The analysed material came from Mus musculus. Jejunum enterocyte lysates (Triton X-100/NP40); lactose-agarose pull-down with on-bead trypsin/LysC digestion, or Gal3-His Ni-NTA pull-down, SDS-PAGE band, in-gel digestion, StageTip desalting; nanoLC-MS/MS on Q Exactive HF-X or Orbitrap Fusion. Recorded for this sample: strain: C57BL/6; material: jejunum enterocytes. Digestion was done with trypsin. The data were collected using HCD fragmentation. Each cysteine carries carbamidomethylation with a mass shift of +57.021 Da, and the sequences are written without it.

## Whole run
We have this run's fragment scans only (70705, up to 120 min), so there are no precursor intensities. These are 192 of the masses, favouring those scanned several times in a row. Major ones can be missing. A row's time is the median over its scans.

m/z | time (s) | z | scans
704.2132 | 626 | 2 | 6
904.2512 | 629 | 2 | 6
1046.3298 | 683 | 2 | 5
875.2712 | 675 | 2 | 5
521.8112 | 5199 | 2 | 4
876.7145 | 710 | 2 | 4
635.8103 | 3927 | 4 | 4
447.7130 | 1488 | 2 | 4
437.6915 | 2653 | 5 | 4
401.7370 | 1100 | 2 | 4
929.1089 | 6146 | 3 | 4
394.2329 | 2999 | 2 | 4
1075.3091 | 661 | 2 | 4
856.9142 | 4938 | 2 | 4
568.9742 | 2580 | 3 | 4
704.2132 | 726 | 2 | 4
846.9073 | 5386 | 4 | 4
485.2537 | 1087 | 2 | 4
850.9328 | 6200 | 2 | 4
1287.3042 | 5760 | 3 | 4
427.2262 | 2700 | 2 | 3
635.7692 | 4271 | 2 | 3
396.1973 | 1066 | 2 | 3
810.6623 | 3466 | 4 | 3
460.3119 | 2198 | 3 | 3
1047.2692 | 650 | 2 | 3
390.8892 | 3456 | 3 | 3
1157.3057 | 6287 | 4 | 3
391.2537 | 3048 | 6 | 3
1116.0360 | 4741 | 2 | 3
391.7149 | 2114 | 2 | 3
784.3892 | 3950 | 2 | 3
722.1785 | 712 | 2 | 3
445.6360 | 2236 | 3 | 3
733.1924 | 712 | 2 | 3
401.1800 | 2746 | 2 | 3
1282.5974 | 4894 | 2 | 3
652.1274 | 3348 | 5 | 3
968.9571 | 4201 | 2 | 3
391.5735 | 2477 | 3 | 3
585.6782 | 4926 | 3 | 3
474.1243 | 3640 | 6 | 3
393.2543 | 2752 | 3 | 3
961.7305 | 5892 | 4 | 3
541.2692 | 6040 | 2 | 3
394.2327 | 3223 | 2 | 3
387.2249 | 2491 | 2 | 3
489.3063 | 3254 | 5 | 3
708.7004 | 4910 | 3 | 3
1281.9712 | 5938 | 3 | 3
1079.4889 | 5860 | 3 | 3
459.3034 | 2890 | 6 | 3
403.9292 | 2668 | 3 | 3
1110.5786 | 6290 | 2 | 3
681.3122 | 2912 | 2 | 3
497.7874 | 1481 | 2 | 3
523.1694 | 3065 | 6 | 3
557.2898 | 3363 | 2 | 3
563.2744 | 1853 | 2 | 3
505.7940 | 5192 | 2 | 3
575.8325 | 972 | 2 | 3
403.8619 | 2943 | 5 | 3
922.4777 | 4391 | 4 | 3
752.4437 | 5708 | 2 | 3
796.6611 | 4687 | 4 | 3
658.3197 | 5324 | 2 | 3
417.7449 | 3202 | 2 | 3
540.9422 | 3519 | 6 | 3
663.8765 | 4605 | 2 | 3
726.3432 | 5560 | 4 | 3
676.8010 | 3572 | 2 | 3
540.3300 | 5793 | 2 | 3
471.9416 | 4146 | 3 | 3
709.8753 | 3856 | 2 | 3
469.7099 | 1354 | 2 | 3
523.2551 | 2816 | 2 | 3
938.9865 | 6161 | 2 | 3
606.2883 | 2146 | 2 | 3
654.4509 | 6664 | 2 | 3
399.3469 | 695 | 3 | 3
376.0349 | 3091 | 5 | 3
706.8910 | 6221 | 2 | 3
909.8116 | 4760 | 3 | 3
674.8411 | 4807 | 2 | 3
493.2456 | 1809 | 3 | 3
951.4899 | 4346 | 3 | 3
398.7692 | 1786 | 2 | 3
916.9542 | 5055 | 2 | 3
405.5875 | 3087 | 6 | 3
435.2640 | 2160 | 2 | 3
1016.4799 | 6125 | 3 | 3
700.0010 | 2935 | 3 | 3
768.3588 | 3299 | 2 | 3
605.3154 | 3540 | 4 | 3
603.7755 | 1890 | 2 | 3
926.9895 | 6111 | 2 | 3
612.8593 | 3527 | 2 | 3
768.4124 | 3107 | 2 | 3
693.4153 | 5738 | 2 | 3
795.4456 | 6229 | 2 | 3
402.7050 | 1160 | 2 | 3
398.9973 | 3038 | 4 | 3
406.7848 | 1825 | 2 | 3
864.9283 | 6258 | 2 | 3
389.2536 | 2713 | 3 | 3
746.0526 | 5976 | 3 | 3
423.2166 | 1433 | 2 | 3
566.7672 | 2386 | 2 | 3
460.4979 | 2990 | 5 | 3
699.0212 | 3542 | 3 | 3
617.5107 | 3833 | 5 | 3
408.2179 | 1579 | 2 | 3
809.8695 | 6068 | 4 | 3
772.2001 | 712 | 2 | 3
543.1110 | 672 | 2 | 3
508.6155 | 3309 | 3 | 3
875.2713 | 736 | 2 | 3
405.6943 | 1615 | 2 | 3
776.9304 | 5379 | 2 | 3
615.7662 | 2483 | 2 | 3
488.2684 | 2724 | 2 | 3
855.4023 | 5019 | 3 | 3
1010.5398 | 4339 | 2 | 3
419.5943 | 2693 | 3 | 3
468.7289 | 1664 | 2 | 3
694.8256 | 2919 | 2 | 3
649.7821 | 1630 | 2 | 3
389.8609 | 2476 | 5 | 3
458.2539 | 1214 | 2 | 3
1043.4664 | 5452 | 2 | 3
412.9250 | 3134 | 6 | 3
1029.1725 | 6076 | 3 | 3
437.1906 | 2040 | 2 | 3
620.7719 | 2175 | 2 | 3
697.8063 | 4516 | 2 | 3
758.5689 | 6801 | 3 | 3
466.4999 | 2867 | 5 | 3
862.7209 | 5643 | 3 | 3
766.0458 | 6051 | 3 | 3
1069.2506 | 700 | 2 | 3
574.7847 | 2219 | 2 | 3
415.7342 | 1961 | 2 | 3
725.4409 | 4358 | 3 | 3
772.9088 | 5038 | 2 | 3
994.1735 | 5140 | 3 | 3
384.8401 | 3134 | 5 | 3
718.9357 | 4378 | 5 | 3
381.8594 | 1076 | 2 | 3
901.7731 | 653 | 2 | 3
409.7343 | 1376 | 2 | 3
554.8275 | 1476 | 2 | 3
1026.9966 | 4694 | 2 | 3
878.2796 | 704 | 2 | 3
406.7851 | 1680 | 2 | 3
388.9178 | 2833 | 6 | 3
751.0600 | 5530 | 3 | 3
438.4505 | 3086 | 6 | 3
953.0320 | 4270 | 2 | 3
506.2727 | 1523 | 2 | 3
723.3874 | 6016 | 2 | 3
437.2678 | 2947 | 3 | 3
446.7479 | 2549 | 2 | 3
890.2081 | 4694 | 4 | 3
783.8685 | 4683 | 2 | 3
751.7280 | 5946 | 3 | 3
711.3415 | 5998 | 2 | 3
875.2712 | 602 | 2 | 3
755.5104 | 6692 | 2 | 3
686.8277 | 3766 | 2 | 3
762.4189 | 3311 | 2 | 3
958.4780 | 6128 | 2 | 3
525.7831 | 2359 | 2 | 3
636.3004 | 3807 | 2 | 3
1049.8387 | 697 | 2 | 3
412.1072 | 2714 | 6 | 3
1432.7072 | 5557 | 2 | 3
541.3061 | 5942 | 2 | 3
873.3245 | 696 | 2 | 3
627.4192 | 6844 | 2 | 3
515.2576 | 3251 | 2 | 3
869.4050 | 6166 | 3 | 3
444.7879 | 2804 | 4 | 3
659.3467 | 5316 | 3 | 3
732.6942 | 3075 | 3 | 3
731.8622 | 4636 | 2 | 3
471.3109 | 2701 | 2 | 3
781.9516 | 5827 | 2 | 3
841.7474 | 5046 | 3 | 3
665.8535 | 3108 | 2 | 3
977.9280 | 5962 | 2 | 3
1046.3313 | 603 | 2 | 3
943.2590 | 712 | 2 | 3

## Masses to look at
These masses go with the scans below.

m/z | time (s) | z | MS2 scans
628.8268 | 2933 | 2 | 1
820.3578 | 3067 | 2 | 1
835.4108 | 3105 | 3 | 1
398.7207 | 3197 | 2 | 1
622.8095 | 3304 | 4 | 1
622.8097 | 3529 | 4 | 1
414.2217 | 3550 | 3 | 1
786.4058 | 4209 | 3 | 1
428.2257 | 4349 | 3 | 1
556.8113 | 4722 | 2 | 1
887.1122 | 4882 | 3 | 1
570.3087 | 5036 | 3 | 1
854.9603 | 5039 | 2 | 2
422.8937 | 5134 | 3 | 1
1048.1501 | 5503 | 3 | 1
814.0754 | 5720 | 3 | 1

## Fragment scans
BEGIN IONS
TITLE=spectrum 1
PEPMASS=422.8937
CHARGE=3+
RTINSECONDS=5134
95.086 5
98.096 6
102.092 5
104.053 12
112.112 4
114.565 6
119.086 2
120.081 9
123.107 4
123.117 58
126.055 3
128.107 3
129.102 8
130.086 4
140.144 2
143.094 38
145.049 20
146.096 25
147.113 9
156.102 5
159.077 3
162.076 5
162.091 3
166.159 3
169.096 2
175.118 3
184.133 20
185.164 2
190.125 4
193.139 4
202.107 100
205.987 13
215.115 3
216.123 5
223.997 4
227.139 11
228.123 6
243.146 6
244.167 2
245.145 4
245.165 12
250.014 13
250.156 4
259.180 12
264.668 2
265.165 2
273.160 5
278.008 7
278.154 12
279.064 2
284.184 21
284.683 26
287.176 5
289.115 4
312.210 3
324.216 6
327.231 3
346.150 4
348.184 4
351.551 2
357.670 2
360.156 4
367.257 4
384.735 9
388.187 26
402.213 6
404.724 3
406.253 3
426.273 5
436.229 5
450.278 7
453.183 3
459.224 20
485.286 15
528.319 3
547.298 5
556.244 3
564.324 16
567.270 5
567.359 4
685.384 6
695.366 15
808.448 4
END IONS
Peaks accounted for: b3 388.187, b4 459.224, y4 564.324, y5 695.366, a2 245.165, Imm-M 104.053, Imm-F 120.081, y1 147.113, y1-H2O 129.102, y3 450.278, a1 98.096, b2 273.160, y4-NH3 547.298, y5^2 348.184, y6 808.448, y1-NH3 130.086, y6^2 404.724
Matches:
1) [Delta:H(2)C(2)]-VFDAIMNFRK - very likely

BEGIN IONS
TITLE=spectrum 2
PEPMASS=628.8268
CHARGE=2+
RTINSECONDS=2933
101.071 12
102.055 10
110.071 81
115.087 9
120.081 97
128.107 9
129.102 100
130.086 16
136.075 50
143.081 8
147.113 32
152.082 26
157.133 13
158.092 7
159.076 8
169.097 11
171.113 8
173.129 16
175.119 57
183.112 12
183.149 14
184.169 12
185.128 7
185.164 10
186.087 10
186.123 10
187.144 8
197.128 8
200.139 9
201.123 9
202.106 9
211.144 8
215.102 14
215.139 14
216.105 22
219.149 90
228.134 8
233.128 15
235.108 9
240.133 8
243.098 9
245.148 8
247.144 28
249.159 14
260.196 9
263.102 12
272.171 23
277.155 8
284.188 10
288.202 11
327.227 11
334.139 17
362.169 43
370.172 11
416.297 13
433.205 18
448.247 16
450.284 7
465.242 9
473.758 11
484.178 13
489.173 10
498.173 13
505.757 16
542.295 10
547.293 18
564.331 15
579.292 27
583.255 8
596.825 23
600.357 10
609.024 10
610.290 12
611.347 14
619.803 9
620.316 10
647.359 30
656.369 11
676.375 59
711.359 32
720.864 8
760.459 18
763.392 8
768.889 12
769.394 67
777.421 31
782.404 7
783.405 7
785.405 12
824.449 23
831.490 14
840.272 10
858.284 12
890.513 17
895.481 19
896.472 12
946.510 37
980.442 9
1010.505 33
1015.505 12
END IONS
Against scan 1, this peptide measures about 10.02 Da lighter. The peaks in common include scan 1's y1, y3 and y4.
Peaks accounted for: y1-H2O 129.102, Imm-F 120.081, a2 219.149, b3 362.169, y8-CH4SO 946.510, y8 1010.505, y5 711.359, y1 147.113, y5-CH4SO 647.359, b2 247.144, y9^2 579.292, y6 824.449, p-CH4SO^2 596.825, y7 895.481, b4 433.205, y4-NH3 547.293, internal FDA 334.139, y8^2 505.757, y1-NH3 130.086, y7^2 448.247, y4 564.331, y8-CH4SO^2 473.758, p-NH3^2 620.316, y3 450.284
Matches:
1) VFDAIM[Oxidation]NFRK - near certain

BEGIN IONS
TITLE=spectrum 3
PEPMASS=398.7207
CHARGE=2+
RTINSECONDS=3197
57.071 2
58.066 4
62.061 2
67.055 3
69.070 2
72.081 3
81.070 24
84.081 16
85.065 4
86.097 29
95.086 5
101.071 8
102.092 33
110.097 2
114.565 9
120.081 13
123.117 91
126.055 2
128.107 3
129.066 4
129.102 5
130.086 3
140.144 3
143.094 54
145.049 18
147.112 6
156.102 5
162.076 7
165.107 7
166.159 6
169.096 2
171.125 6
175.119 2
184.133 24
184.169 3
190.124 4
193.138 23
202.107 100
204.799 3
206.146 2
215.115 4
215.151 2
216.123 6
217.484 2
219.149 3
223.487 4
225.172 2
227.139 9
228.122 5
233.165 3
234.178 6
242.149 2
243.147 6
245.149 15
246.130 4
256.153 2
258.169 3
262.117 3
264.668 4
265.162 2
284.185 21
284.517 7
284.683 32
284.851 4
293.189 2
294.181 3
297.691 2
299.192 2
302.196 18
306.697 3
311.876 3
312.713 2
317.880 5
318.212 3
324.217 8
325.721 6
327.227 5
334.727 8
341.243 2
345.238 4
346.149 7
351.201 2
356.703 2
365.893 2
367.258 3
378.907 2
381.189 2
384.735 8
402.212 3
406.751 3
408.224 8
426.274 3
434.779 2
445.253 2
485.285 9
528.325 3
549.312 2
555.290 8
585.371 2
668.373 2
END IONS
Peaks accounted for: Imm-L/I 86.097, Imm-K-NH3 84.081, Imm-F 120.081, y5 555.290, y4 408.224, a2 101.071, y1 147.112, y1-H2O 129.102, b2 129.066, y2 294.181, y1-NH3 130.086, b3 242.149, y3 351.201, y6 668.373
Matches:
1) GAIFGGFK - very likely

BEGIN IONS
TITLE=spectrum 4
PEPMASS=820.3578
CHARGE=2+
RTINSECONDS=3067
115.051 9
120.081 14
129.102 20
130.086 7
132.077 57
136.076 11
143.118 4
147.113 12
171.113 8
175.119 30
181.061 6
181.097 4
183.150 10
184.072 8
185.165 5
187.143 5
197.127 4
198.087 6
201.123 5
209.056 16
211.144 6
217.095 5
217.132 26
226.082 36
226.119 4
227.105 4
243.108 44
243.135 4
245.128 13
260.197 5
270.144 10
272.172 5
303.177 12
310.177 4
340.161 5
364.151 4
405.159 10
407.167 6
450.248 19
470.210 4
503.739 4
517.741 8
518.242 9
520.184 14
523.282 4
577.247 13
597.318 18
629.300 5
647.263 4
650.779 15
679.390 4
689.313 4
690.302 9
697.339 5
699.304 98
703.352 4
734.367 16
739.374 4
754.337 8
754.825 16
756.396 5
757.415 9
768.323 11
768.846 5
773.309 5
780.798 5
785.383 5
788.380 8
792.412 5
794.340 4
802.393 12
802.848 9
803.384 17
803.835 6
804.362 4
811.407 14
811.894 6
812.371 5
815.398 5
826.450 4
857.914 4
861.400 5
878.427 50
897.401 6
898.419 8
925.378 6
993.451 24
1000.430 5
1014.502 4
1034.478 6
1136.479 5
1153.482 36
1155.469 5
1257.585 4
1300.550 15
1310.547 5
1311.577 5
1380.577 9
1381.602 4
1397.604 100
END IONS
Peaks accounted for: y11 1397.604, y11^2 699.304, y7 878.427, b2 243.108, y9 1153.482, b2-NH3 226.082, y1 175.119, internal PF-CO 217.132, y8 993.451, y3 450.248, y4 597.318, y12-NH3^2 754.825, y5 734.367, y10 1300.550, y10^2 650.779, internal PFCD 520.184, Imm-F 120.081, internal PF 245.128, y9^2 577.247, y2 303.177, internal PFC 405.159, y11-NH3 1380.577, y11-H2O^2 690.302, y7-NH3 861.400, b3 340.161, b5 647.263, internal QP 226.119
Matches:
1) NQPFCDGSHFFQR - near certain

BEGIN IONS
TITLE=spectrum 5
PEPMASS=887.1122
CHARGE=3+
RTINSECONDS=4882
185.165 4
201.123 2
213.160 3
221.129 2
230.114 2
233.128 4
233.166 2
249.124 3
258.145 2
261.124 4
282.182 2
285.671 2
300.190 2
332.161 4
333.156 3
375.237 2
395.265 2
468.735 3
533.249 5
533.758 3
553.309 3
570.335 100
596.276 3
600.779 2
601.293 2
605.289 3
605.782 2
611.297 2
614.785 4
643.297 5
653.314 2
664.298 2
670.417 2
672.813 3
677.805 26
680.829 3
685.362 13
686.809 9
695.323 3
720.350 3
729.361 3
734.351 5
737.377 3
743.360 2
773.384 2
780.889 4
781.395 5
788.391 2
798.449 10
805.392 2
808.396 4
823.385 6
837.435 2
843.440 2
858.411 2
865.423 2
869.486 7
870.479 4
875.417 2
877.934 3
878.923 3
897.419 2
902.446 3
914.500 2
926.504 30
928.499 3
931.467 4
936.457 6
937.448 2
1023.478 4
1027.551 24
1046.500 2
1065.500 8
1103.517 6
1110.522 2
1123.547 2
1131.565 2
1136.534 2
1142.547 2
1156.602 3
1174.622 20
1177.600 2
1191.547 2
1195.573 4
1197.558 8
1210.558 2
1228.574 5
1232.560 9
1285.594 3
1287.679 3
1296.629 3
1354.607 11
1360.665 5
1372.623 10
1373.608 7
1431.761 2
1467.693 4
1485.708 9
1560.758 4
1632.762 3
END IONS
Peaks accounted for: y5 570.335, y9 926.504, b12-H2O^2 677.805, y10 1027.551, y11 1174.622, y6 685.362, b12-H2O 1354.607, y7 798.449, b12 1372.623, b12^2 686.809, b13 1485.708, b9 1065.500, y8 869.486, b8 936.457, b9^2 533.249, b13-H2O^2 734.351, b11^2 643.297, b10 1228.574, b13-H2O 1467.693, b2 261.124, b3 332.161, b7 808.396, b10^2 614.785, a2 233.128, internal FT 249.124, b8^2 468.735, b11 1285.594, y5-NH3 553.309, b14 1632.762, y11-H2O 1156.602, b6 695.323, internal SI 201.123, y14 1431.761, internal GSI 258.145, internal TGA 230.114, b10-H2O^2 605.782, y5^2 285.671, internal FT-CO 221.129, b13^2 743.360, b15-H2O^2 858.411, b10-H2O 1210.558
Matches:
1) YPAPEHLQEYGSIFTGALDPGLQR - near certain
Probably mixed in: VISLKEGDFFFDSLR, charge 2, m/z 886.97; its peaks: b2 213.160, b3 300.190, y3 375.237, b6 670.417, y7 931.467, y8 1046.500, y9 1103.517, y10 1232.560

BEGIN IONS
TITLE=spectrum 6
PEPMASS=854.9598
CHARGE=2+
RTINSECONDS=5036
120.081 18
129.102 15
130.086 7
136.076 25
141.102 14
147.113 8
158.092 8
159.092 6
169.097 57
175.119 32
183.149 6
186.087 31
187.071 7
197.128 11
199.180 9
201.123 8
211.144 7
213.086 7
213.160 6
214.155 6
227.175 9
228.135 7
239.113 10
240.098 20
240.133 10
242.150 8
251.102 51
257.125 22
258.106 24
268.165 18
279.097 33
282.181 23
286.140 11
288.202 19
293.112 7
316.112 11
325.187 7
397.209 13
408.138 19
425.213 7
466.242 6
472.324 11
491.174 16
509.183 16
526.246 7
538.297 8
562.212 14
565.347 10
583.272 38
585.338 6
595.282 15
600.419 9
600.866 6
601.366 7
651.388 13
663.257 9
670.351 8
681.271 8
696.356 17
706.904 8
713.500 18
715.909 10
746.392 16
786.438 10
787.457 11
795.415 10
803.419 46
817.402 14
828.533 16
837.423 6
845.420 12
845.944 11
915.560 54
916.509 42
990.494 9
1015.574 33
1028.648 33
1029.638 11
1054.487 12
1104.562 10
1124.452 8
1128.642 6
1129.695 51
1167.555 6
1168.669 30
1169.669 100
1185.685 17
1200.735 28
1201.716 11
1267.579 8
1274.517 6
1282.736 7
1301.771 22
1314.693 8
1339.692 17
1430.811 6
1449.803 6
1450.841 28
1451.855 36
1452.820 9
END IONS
Peaks accounted for: y8 915.560, y10 1129.695, a2 251.102, y9 1028.648, b2 279.097, y1 175.119, y11 1200.735, Imm-Y 136.076, y12 1301.771, b3 408.138, y2 288.202, y6 713.500, y7 828.533, b4 509.183, b4-H2O 491.174, b5-H2O 562.212, y12^2 651.388, p-H2O^2 845.944, y4 472.324, y13^2 715.909, y10^2 565.347, y5 600.419, b6-H2O 663.257, b6 681.271, y1-NH3 158.092, y13-H2O^2 706.904, y11^2 13C 601.366, y11^2 600.866, y13 1430.811
Matches:
1) DYETATLSDIKALIR - near certain
Probably mixed in: NAAPALPATLGALEQLR, charge 2, m/z 853.48; its peaks: b2 186.087, b3 257.125, b5 425.213, b6 538.297, y11 1168.669

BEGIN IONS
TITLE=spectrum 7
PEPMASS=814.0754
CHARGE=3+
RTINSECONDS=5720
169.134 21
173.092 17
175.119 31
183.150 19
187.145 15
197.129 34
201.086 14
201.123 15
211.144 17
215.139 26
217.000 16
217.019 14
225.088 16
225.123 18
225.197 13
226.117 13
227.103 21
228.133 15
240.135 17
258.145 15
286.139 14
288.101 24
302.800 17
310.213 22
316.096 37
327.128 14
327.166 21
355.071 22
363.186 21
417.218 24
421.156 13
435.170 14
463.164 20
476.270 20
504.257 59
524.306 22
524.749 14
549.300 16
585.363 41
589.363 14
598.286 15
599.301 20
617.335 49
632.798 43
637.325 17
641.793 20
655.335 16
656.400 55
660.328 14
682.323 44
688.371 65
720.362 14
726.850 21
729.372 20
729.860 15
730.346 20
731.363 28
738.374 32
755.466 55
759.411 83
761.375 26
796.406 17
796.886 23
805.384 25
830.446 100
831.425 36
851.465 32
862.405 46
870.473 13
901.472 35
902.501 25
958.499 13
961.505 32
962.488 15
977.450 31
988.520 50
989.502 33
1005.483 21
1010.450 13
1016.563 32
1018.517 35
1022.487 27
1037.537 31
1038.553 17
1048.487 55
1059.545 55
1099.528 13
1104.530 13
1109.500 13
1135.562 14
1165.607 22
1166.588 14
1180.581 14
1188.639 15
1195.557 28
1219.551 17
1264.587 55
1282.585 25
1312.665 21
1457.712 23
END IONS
Peaks accounted for: no assignments
Matches: none found

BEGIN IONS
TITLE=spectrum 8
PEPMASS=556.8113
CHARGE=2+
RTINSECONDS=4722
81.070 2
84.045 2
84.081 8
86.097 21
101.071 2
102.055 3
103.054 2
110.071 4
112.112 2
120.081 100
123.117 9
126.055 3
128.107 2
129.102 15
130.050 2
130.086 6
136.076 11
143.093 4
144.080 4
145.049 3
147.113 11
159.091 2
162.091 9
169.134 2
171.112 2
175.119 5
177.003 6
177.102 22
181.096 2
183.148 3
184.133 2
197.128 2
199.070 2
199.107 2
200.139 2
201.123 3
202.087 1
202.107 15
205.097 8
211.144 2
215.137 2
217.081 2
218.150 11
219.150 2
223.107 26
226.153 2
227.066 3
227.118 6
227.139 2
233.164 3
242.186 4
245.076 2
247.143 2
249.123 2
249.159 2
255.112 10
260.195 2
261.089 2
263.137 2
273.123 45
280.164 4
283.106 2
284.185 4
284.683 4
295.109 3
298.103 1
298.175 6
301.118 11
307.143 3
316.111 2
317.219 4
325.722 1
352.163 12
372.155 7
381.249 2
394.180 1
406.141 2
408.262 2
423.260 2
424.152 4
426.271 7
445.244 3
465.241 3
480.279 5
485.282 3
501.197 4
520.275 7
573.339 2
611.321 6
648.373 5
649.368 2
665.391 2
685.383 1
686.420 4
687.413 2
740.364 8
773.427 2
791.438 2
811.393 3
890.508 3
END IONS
Peaks accounted for: Imm-F 120.081, y2 223.107, a2 177.102, Imm-L/I 86.097, b3 352.163, Imm-K-NH3 84.081, b2 205.097, internal KPTV 426.271, y5 520.275, internal PTV 298.175, y6 648.373, internal PTV-H2O 280.164, b8 890.508, b4 465.241, internal PTVF 445.244, b7 791.438, b7-H2O 773.427
Matches:
1) GFFIKPTVFG - toss-up

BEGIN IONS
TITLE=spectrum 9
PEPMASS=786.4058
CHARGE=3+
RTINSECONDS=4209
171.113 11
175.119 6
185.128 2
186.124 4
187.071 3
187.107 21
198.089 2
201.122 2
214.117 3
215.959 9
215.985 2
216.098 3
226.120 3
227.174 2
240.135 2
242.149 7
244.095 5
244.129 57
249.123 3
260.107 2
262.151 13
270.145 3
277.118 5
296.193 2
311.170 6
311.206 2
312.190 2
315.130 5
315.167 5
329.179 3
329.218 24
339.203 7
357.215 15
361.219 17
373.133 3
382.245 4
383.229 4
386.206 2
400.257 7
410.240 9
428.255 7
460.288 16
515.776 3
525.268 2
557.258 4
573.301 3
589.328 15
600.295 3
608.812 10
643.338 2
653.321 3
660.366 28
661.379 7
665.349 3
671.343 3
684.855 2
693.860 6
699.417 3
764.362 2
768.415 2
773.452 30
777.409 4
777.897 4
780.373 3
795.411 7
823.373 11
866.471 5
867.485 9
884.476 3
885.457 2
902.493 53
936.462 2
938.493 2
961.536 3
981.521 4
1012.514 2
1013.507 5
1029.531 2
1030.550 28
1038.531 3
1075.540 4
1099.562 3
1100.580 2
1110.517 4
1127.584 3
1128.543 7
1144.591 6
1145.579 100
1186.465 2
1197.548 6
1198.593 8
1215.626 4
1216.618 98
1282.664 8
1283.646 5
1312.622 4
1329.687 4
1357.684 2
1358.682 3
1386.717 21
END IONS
Peaks accounted for: y12 1282.664, y7 795.411, y1 175.119, b3-H2O 311.170, b10 1075.540, y9 981.521, y10 1038.531, b13-H2O 1358.682, b3 329.179, b2-H2O 240.135, b9 938.493
Matches:
1) KEADNPGILHPFGSVPFGYGVR - very likely
Probably mixed in: SVGLANQELAEVVSR, charge 2, m/z 786.42; its peaks: b2 187.107, b3 244.129, y2 262.151, b4 357.215, y3 361.219, y4 460.288, y5 589.328, y6 660.366, y7 773.452, y8 902.493, y9 1030.550, y10 1144.591, y11 1215.626

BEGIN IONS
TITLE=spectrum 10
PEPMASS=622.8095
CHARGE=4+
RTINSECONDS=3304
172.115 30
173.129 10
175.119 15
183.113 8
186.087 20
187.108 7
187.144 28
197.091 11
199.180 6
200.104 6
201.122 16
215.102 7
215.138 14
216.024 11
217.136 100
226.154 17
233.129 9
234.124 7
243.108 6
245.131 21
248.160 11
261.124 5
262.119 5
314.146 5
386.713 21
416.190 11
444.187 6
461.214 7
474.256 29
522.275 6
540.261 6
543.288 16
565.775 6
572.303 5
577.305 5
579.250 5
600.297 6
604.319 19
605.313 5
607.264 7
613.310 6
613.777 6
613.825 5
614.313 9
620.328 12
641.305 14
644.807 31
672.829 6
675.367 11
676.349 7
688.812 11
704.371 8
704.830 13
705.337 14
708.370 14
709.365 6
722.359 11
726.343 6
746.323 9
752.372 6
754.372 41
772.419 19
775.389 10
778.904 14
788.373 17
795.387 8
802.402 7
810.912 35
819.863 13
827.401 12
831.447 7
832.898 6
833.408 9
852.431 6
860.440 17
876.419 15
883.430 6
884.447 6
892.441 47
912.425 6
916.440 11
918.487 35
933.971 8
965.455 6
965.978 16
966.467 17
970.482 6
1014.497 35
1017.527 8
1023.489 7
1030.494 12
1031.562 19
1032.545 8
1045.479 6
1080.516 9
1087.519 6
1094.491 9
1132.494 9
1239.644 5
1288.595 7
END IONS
Peaks accounted for: a2 217.136, y16^2 892.441, y14^2 754.372, y15^2 810.912, y18-NH3^2 1014.497, y4 474.256, b2 245.131, y16-CH4SO^2 860.440, y17^2 965.978, y6 708.370, b7 705.337, y13^2 704.830, y2 248.160, y10 1080.516, y15-NH3^2 802.402, internal PAGM[Oxidation]PH 607.264, internal PHPE 461.214, y16-H2O^2 883.430, b6-H2O 540.261, internal GAN 243.108, internal AGA 200.104, y9-H2O 965.455, y8 912.425, internal AGAN 314.146
Matches:
1) MIAGANFYIVGRDPAGM[Oxidation]PHPETK - near certain

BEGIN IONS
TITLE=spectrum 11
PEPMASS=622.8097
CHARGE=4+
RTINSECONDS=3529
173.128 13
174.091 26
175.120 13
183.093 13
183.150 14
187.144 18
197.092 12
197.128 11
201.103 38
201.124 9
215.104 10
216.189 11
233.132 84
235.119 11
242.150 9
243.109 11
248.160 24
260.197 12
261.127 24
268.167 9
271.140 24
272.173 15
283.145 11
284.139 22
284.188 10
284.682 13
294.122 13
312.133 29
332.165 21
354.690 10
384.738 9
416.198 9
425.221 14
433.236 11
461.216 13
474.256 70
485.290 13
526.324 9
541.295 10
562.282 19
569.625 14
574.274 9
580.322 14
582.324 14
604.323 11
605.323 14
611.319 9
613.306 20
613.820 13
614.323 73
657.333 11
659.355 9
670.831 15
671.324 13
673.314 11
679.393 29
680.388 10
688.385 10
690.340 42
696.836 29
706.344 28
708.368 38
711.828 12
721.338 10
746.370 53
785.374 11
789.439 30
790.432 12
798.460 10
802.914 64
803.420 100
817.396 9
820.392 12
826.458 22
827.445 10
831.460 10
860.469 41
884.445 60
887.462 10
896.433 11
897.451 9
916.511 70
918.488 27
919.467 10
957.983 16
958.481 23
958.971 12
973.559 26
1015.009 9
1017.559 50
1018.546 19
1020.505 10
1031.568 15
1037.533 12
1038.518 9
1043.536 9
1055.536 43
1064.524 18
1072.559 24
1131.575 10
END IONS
Same precursor as scan 10, but 4 min later. A modification may sit on another residue here, which would move the fragments between the two sites. Recurring here: scan 10's y2, y4 and y6.
Peaks accounted for: y15^2 13C 803.420, a2 233.132, y4 474.256, y15^2 802.914, y16^2 884.445, y14^2 746.370, y6 708.368, y13^2 696.836, y2 248.160, b2 261.127, y17^2 13C 958.481, b3 332.165, y10 1064.524, y17^2 957.983, internal PHPE 461.216, b2-CH4SO 197.128, b7-CH4SO 657.333, internal GAN 243.109, y8 896.433, b7 721.338, y6^2 354.690, y18^2 1015.009, internal IAG 242.150, y5 611.319, b3-CH4SO 268.167, b6 574.274
Matches:
1) M[Oxidation]IAGANFYIVGRDPAGMPHPETK - near certain

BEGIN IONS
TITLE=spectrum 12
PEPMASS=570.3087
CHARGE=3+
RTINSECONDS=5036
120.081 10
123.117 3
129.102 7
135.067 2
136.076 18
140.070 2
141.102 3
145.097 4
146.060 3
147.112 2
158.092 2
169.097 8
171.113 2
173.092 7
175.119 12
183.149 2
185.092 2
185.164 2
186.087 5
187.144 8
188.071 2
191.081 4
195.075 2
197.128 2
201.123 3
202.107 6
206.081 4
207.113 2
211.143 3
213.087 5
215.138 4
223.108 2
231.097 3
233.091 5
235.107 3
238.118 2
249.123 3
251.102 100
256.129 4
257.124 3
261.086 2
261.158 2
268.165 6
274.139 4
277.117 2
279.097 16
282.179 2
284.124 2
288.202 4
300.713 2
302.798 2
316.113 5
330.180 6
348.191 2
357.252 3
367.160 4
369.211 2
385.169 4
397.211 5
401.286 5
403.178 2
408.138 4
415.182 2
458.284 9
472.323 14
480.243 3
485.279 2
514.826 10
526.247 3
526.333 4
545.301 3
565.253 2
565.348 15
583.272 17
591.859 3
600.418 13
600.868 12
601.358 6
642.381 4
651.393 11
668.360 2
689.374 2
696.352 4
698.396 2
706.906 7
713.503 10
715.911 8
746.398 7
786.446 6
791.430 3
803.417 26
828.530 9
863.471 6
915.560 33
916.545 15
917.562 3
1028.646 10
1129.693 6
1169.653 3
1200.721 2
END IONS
Same neutral mass as scan 6, in a different charge state and at about the same time. Shared peaks include that scan's y8, y9, y10, y10^2, y11, y11^2, y12^2 and y13^2.
Peaks accounted for: a2 251.102, y8 915.560, Imm-Y 136.076, b2 279.097, y10^2 565.348, y4 472.323, y5 600.418, y1 175.119, y11^2 600.868, y12^2 651.393, y6 713.503, y9 1028.646, y9^2 514.826, y8^2 458.284, y7 828.530, y13^2 715.911, internal TL-CO 187.144, internal TA 173.092, y13-H2O^2 706.906, y10 1129.693, internal ET-H2O 213.087, y3 401.286, internal TAT 274.139, b3 408.138, y2 288.202, internal TL 215.138, y12-H2O^2 642.381, internal TAT-H2O 256.129, internal TA-CO 145.097, internal LS 201.123, internal ET 231.097, y6^2 357.252, y11-H2O^2 591.859, y1-NH3 158.092, y11 1200.721, y5^2 300.713, b2-H2O 261.086, internal TL-H2O 197.128
Matches:
1) DYETATLSDIKALIR - near certain

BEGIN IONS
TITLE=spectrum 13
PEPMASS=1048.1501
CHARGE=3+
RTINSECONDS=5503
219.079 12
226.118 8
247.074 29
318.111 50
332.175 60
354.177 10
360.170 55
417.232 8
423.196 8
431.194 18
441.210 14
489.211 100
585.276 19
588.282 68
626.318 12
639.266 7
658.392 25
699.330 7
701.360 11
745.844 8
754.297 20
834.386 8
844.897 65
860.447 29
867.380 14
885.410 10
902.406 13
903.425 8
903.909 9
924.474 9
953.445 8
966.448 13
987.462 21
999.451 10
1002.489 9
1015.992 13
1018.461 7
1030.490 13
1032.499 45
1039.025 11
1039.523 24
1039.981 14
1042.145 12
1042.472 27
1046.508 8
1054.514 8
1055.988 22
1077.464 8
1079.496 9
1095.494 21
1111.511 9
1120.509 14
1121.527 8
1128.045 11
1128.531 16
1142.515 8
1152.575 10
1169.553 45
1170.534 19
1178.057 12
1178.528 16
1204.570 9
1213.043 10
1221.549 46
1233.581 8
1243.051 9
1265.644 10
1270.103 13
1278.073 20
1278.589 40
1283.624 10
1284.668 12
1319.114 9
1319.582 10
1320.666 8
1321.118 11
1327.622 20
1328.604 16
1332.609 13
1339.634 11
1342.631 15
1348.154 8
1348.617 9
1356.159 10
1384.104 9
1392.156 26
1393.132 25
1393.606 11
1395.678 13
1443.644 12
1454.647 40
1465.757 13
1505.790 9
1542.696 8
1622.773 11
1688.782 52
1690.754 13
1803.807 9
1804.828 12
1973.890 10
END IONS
Peaks accounted for: b3 489.211, b4 588.282, y15^2 844.897, a2 332.175, b2 360.170, y15 1688.782, y22^2 1221.549, y9 1032.499, y10 1169.553, b12 1454.647, y7 860.447, p-NH3^3 1042.472, y25^2 1392.156, y5 658.392, b18^2 1055.988, b17^2 987.462, y24^2 1327.622, y23^2 1278.073, b9^2 585.276, y20^2 1120.509, y11 1332.609, y16^2 902.406, p-H2O^3 1042.145, b11 1339.634, b5 701.360, y22-NH3^2 1213.043, b17 1973.890, b7-H2O 885.410, y24-NH3^2 1319.114, y16 1803.807, y20-H2O^2 1111.511, b22^2 1243.051, y13^2 745.844, internal HGID 423.196, b7 903.425
Matches:
1) [Delta:H(2)C(2)]-FWEVISDEHGIDPTGTYHGDSDLQLER - likely

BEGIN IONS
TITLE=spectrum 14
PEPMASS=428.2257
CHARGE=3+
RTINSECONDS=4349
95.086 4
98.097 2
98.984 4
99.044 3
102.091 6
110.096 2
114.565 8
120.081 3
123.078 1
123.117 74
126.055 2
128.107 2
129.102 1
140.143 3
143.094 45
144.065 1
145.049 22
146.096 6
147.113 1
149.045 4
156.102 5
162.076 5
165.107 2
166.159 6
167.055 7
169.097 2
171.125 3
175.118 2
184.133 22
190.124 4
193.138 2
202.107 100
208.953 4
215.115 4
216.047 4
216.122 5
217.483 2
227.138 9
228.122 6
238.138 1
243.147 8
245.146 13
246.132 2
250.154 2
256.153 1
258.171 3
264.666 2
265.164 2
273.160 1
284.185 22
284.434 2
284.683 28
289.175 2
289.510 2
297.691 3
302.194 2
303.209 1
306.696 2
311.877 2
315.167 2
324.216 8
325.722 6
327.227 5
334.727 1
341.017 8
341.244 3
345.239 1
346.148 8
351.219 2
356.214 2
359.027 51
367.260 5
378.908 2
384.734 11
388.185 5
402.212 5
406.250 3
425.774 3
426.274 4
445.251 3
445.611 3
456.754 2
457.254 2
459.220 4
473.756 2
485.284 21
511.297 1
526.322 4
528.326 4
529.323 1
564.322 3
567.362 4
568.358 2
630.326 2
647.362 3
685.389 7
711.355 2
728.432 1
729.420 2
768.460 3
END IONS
Peaks accounted for: b3 388.185, b4 459.220, Imm-F 120.081, y4 564.322, y5-CH4SO 647.362, a1 98.097, y5 711.355, b2 273.160, y2 303.209, y1 147.113, y1-H2O 129.102
Matches:
1) [Delta:H(2)C(2)]-VFDAIM[Oxidation]NFRK - toss-up

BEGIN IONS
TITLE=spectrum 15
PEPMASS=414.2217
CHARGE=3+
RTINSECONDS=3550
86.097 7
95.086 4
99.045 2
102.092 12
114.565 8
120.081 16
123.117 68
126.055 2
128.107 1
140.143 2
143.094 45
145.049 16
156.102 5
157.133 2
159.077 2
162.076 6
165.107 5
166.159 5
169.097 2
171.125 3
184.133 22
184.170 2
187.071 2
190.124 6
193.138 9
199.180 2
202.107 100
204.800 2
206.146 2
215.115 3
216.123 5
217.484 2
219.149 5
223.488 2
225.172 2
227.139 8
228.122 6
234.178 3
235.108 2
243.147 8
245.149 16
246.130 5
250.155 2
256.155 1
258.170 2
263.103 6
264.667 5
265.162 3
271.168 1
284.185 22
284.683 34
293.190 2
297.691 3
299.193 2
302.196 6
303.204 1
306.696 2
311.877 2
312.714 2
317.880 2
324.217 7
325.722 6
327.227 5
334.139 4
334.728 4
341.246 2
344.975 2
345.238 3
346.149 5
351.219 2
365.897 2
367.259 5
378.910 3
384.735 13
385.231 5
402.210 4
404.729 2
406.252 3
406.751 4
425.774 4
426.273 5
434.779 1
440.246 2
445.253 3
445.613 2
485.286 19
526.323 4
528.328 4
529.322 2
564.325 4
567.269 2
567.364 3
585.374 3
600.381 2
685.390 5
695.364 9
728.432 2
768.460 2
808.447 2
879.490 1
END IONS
Relative to scan 2, the neutral mass is about 16.00 Da lighter. The peaks in common include that scan's y4. Shifted by that mass, divided by the ion's charge: scan 2's y5 to 695.364, y6 to 808.447, y7 to 879.490, y7^2 to 440.246.
Peaks accounted for: Imm-F 120.081, y5 695.364, Imm-L/I 86.097, a2 219.149, y4 564.325, y6 808.447, y7^2 440.246, y6^2 404.729, y7 879.490
Matches:
1) VFDAIMNFRK - very likely

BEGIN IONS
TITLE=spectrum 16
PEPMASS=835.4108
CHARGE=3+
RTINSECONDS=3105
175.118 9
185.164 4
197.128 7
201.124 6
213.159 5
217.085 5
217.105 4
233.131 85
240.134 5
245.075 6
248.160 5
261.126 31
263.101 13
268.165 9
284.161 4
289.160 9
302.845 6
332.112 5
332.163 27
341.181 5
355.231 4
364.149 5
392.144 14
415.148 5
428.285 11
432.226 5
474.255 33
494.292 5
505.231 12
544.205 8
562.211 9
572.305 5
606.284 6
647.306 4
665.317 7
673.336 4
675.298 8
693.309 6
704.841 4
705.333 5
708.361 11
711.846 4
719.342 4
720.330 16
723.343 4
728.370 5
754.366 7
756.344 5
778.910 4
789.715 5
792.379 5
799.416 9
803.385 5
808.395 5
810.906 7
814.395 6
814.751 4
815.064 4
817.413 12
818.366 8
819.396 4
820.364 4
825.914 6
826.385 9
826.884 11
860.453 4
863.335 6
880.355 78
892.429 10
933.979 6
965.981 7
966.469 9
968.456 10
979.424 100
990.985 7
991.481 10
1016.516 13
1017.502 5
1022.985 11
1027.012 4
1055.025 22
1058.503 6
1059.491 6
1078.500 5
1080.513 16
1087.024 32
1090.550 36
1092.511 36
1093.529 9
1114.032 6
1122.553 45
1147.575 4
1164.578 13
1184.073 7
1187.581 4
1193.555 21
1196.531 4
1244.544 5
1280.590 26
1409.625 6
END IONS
Against scan 11, this peptide measures about 16.00 Da heavier. The peaks in common include scan 11's b2, b3, y2, y4 and y6. Shifted by that mass, divided by the ion's charge: that scan's y10 to 1080.513, y13^2 to 704.841, y14^2 to 754.366, y15^2 to 810.906, y16^2 to 892.429.
Peaks accounted for: a2 233.131, y21^2 1122.553, y21-CH4SO^2 1090.550, y4 474.255, y20^2 1087.024, b2 261.126, b3 332.163, y20-CH4SO^2 1055.025, y10 1080.513, y10-CH4SO 1016.516, y6 708.361, y18^2 1022.985, y16^2 892.429, b3-CH4SO 268.165, b2-CH4SO 197.128, y15^2 810.906, y17^2 965.981, y14^2 754.366, y21-NH3^2 1114.032, y17-CH4SO^2 933.979, y19^2 1058.503, y20-NH3^2 1078.500, y2 248.160, y13^2 704.841, y15-CH4SO^2 778.910
Matches:
1) M[Oxidation]IAGANFYIVGRDPAGM[Oxidation]PHPETK - near certain
Probably mixed in: FDESTIVCNTSEGGR, charge 2, m/z 836.37; its peaks: y1 175.118, b2 263.101, y3 289.160, b3 392.144, y5 505.231, y6 606.284, b6 693.309, b7 792.379, y8 880.355, y9 979.424, y10 1092.511, y11 1193.555, y12 1280.590, y13 1409.625

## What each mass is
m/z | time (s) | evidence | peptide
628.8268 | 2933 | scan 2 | VFDAIM[Oxidation]NFRK
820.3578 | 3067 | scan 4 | NQPFCDGSHFFQR
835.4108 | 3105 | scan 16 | M[Oxidation]IAGANFYIVGRDPAGM[Oxidation]PHPETK
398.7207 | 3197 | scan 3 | GAIFGGFK
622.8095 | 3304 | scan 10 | MIAGANFYIVGRDPAGM[Oxidation]PHPETK
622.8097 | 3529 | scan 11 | M[Oxidation]IAGANFYIVGRDPAGMPHPETK
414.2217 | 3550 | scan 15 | VFDAIMNFRK
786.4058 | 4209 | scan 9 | KEADNPGILHPFGSVPFGYGVR
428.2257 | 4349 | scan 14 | [Delta:H(2)C(2)]-VFDAIM[Oxidation]NFRK (only a guess)
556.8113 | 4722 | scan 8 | GFFIKPTVFG (uncertain)
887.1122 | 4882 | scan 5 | YPAPEHLQEYGSIFTGALDPGLQR
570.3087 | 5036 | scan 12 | DYETATLSDIKALIR
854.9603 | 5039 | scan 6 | DYETATLSDIKALIR
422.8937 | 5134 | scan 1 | [Delta:H(2)C(2)]-VFDAIMNFRK
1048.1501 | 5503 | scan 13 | [Delta:H(2)C(2)]-FWEVISDEHGIDPTGTYHGDSDLQLER (uncertain)
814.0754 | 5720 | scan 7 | unlabelled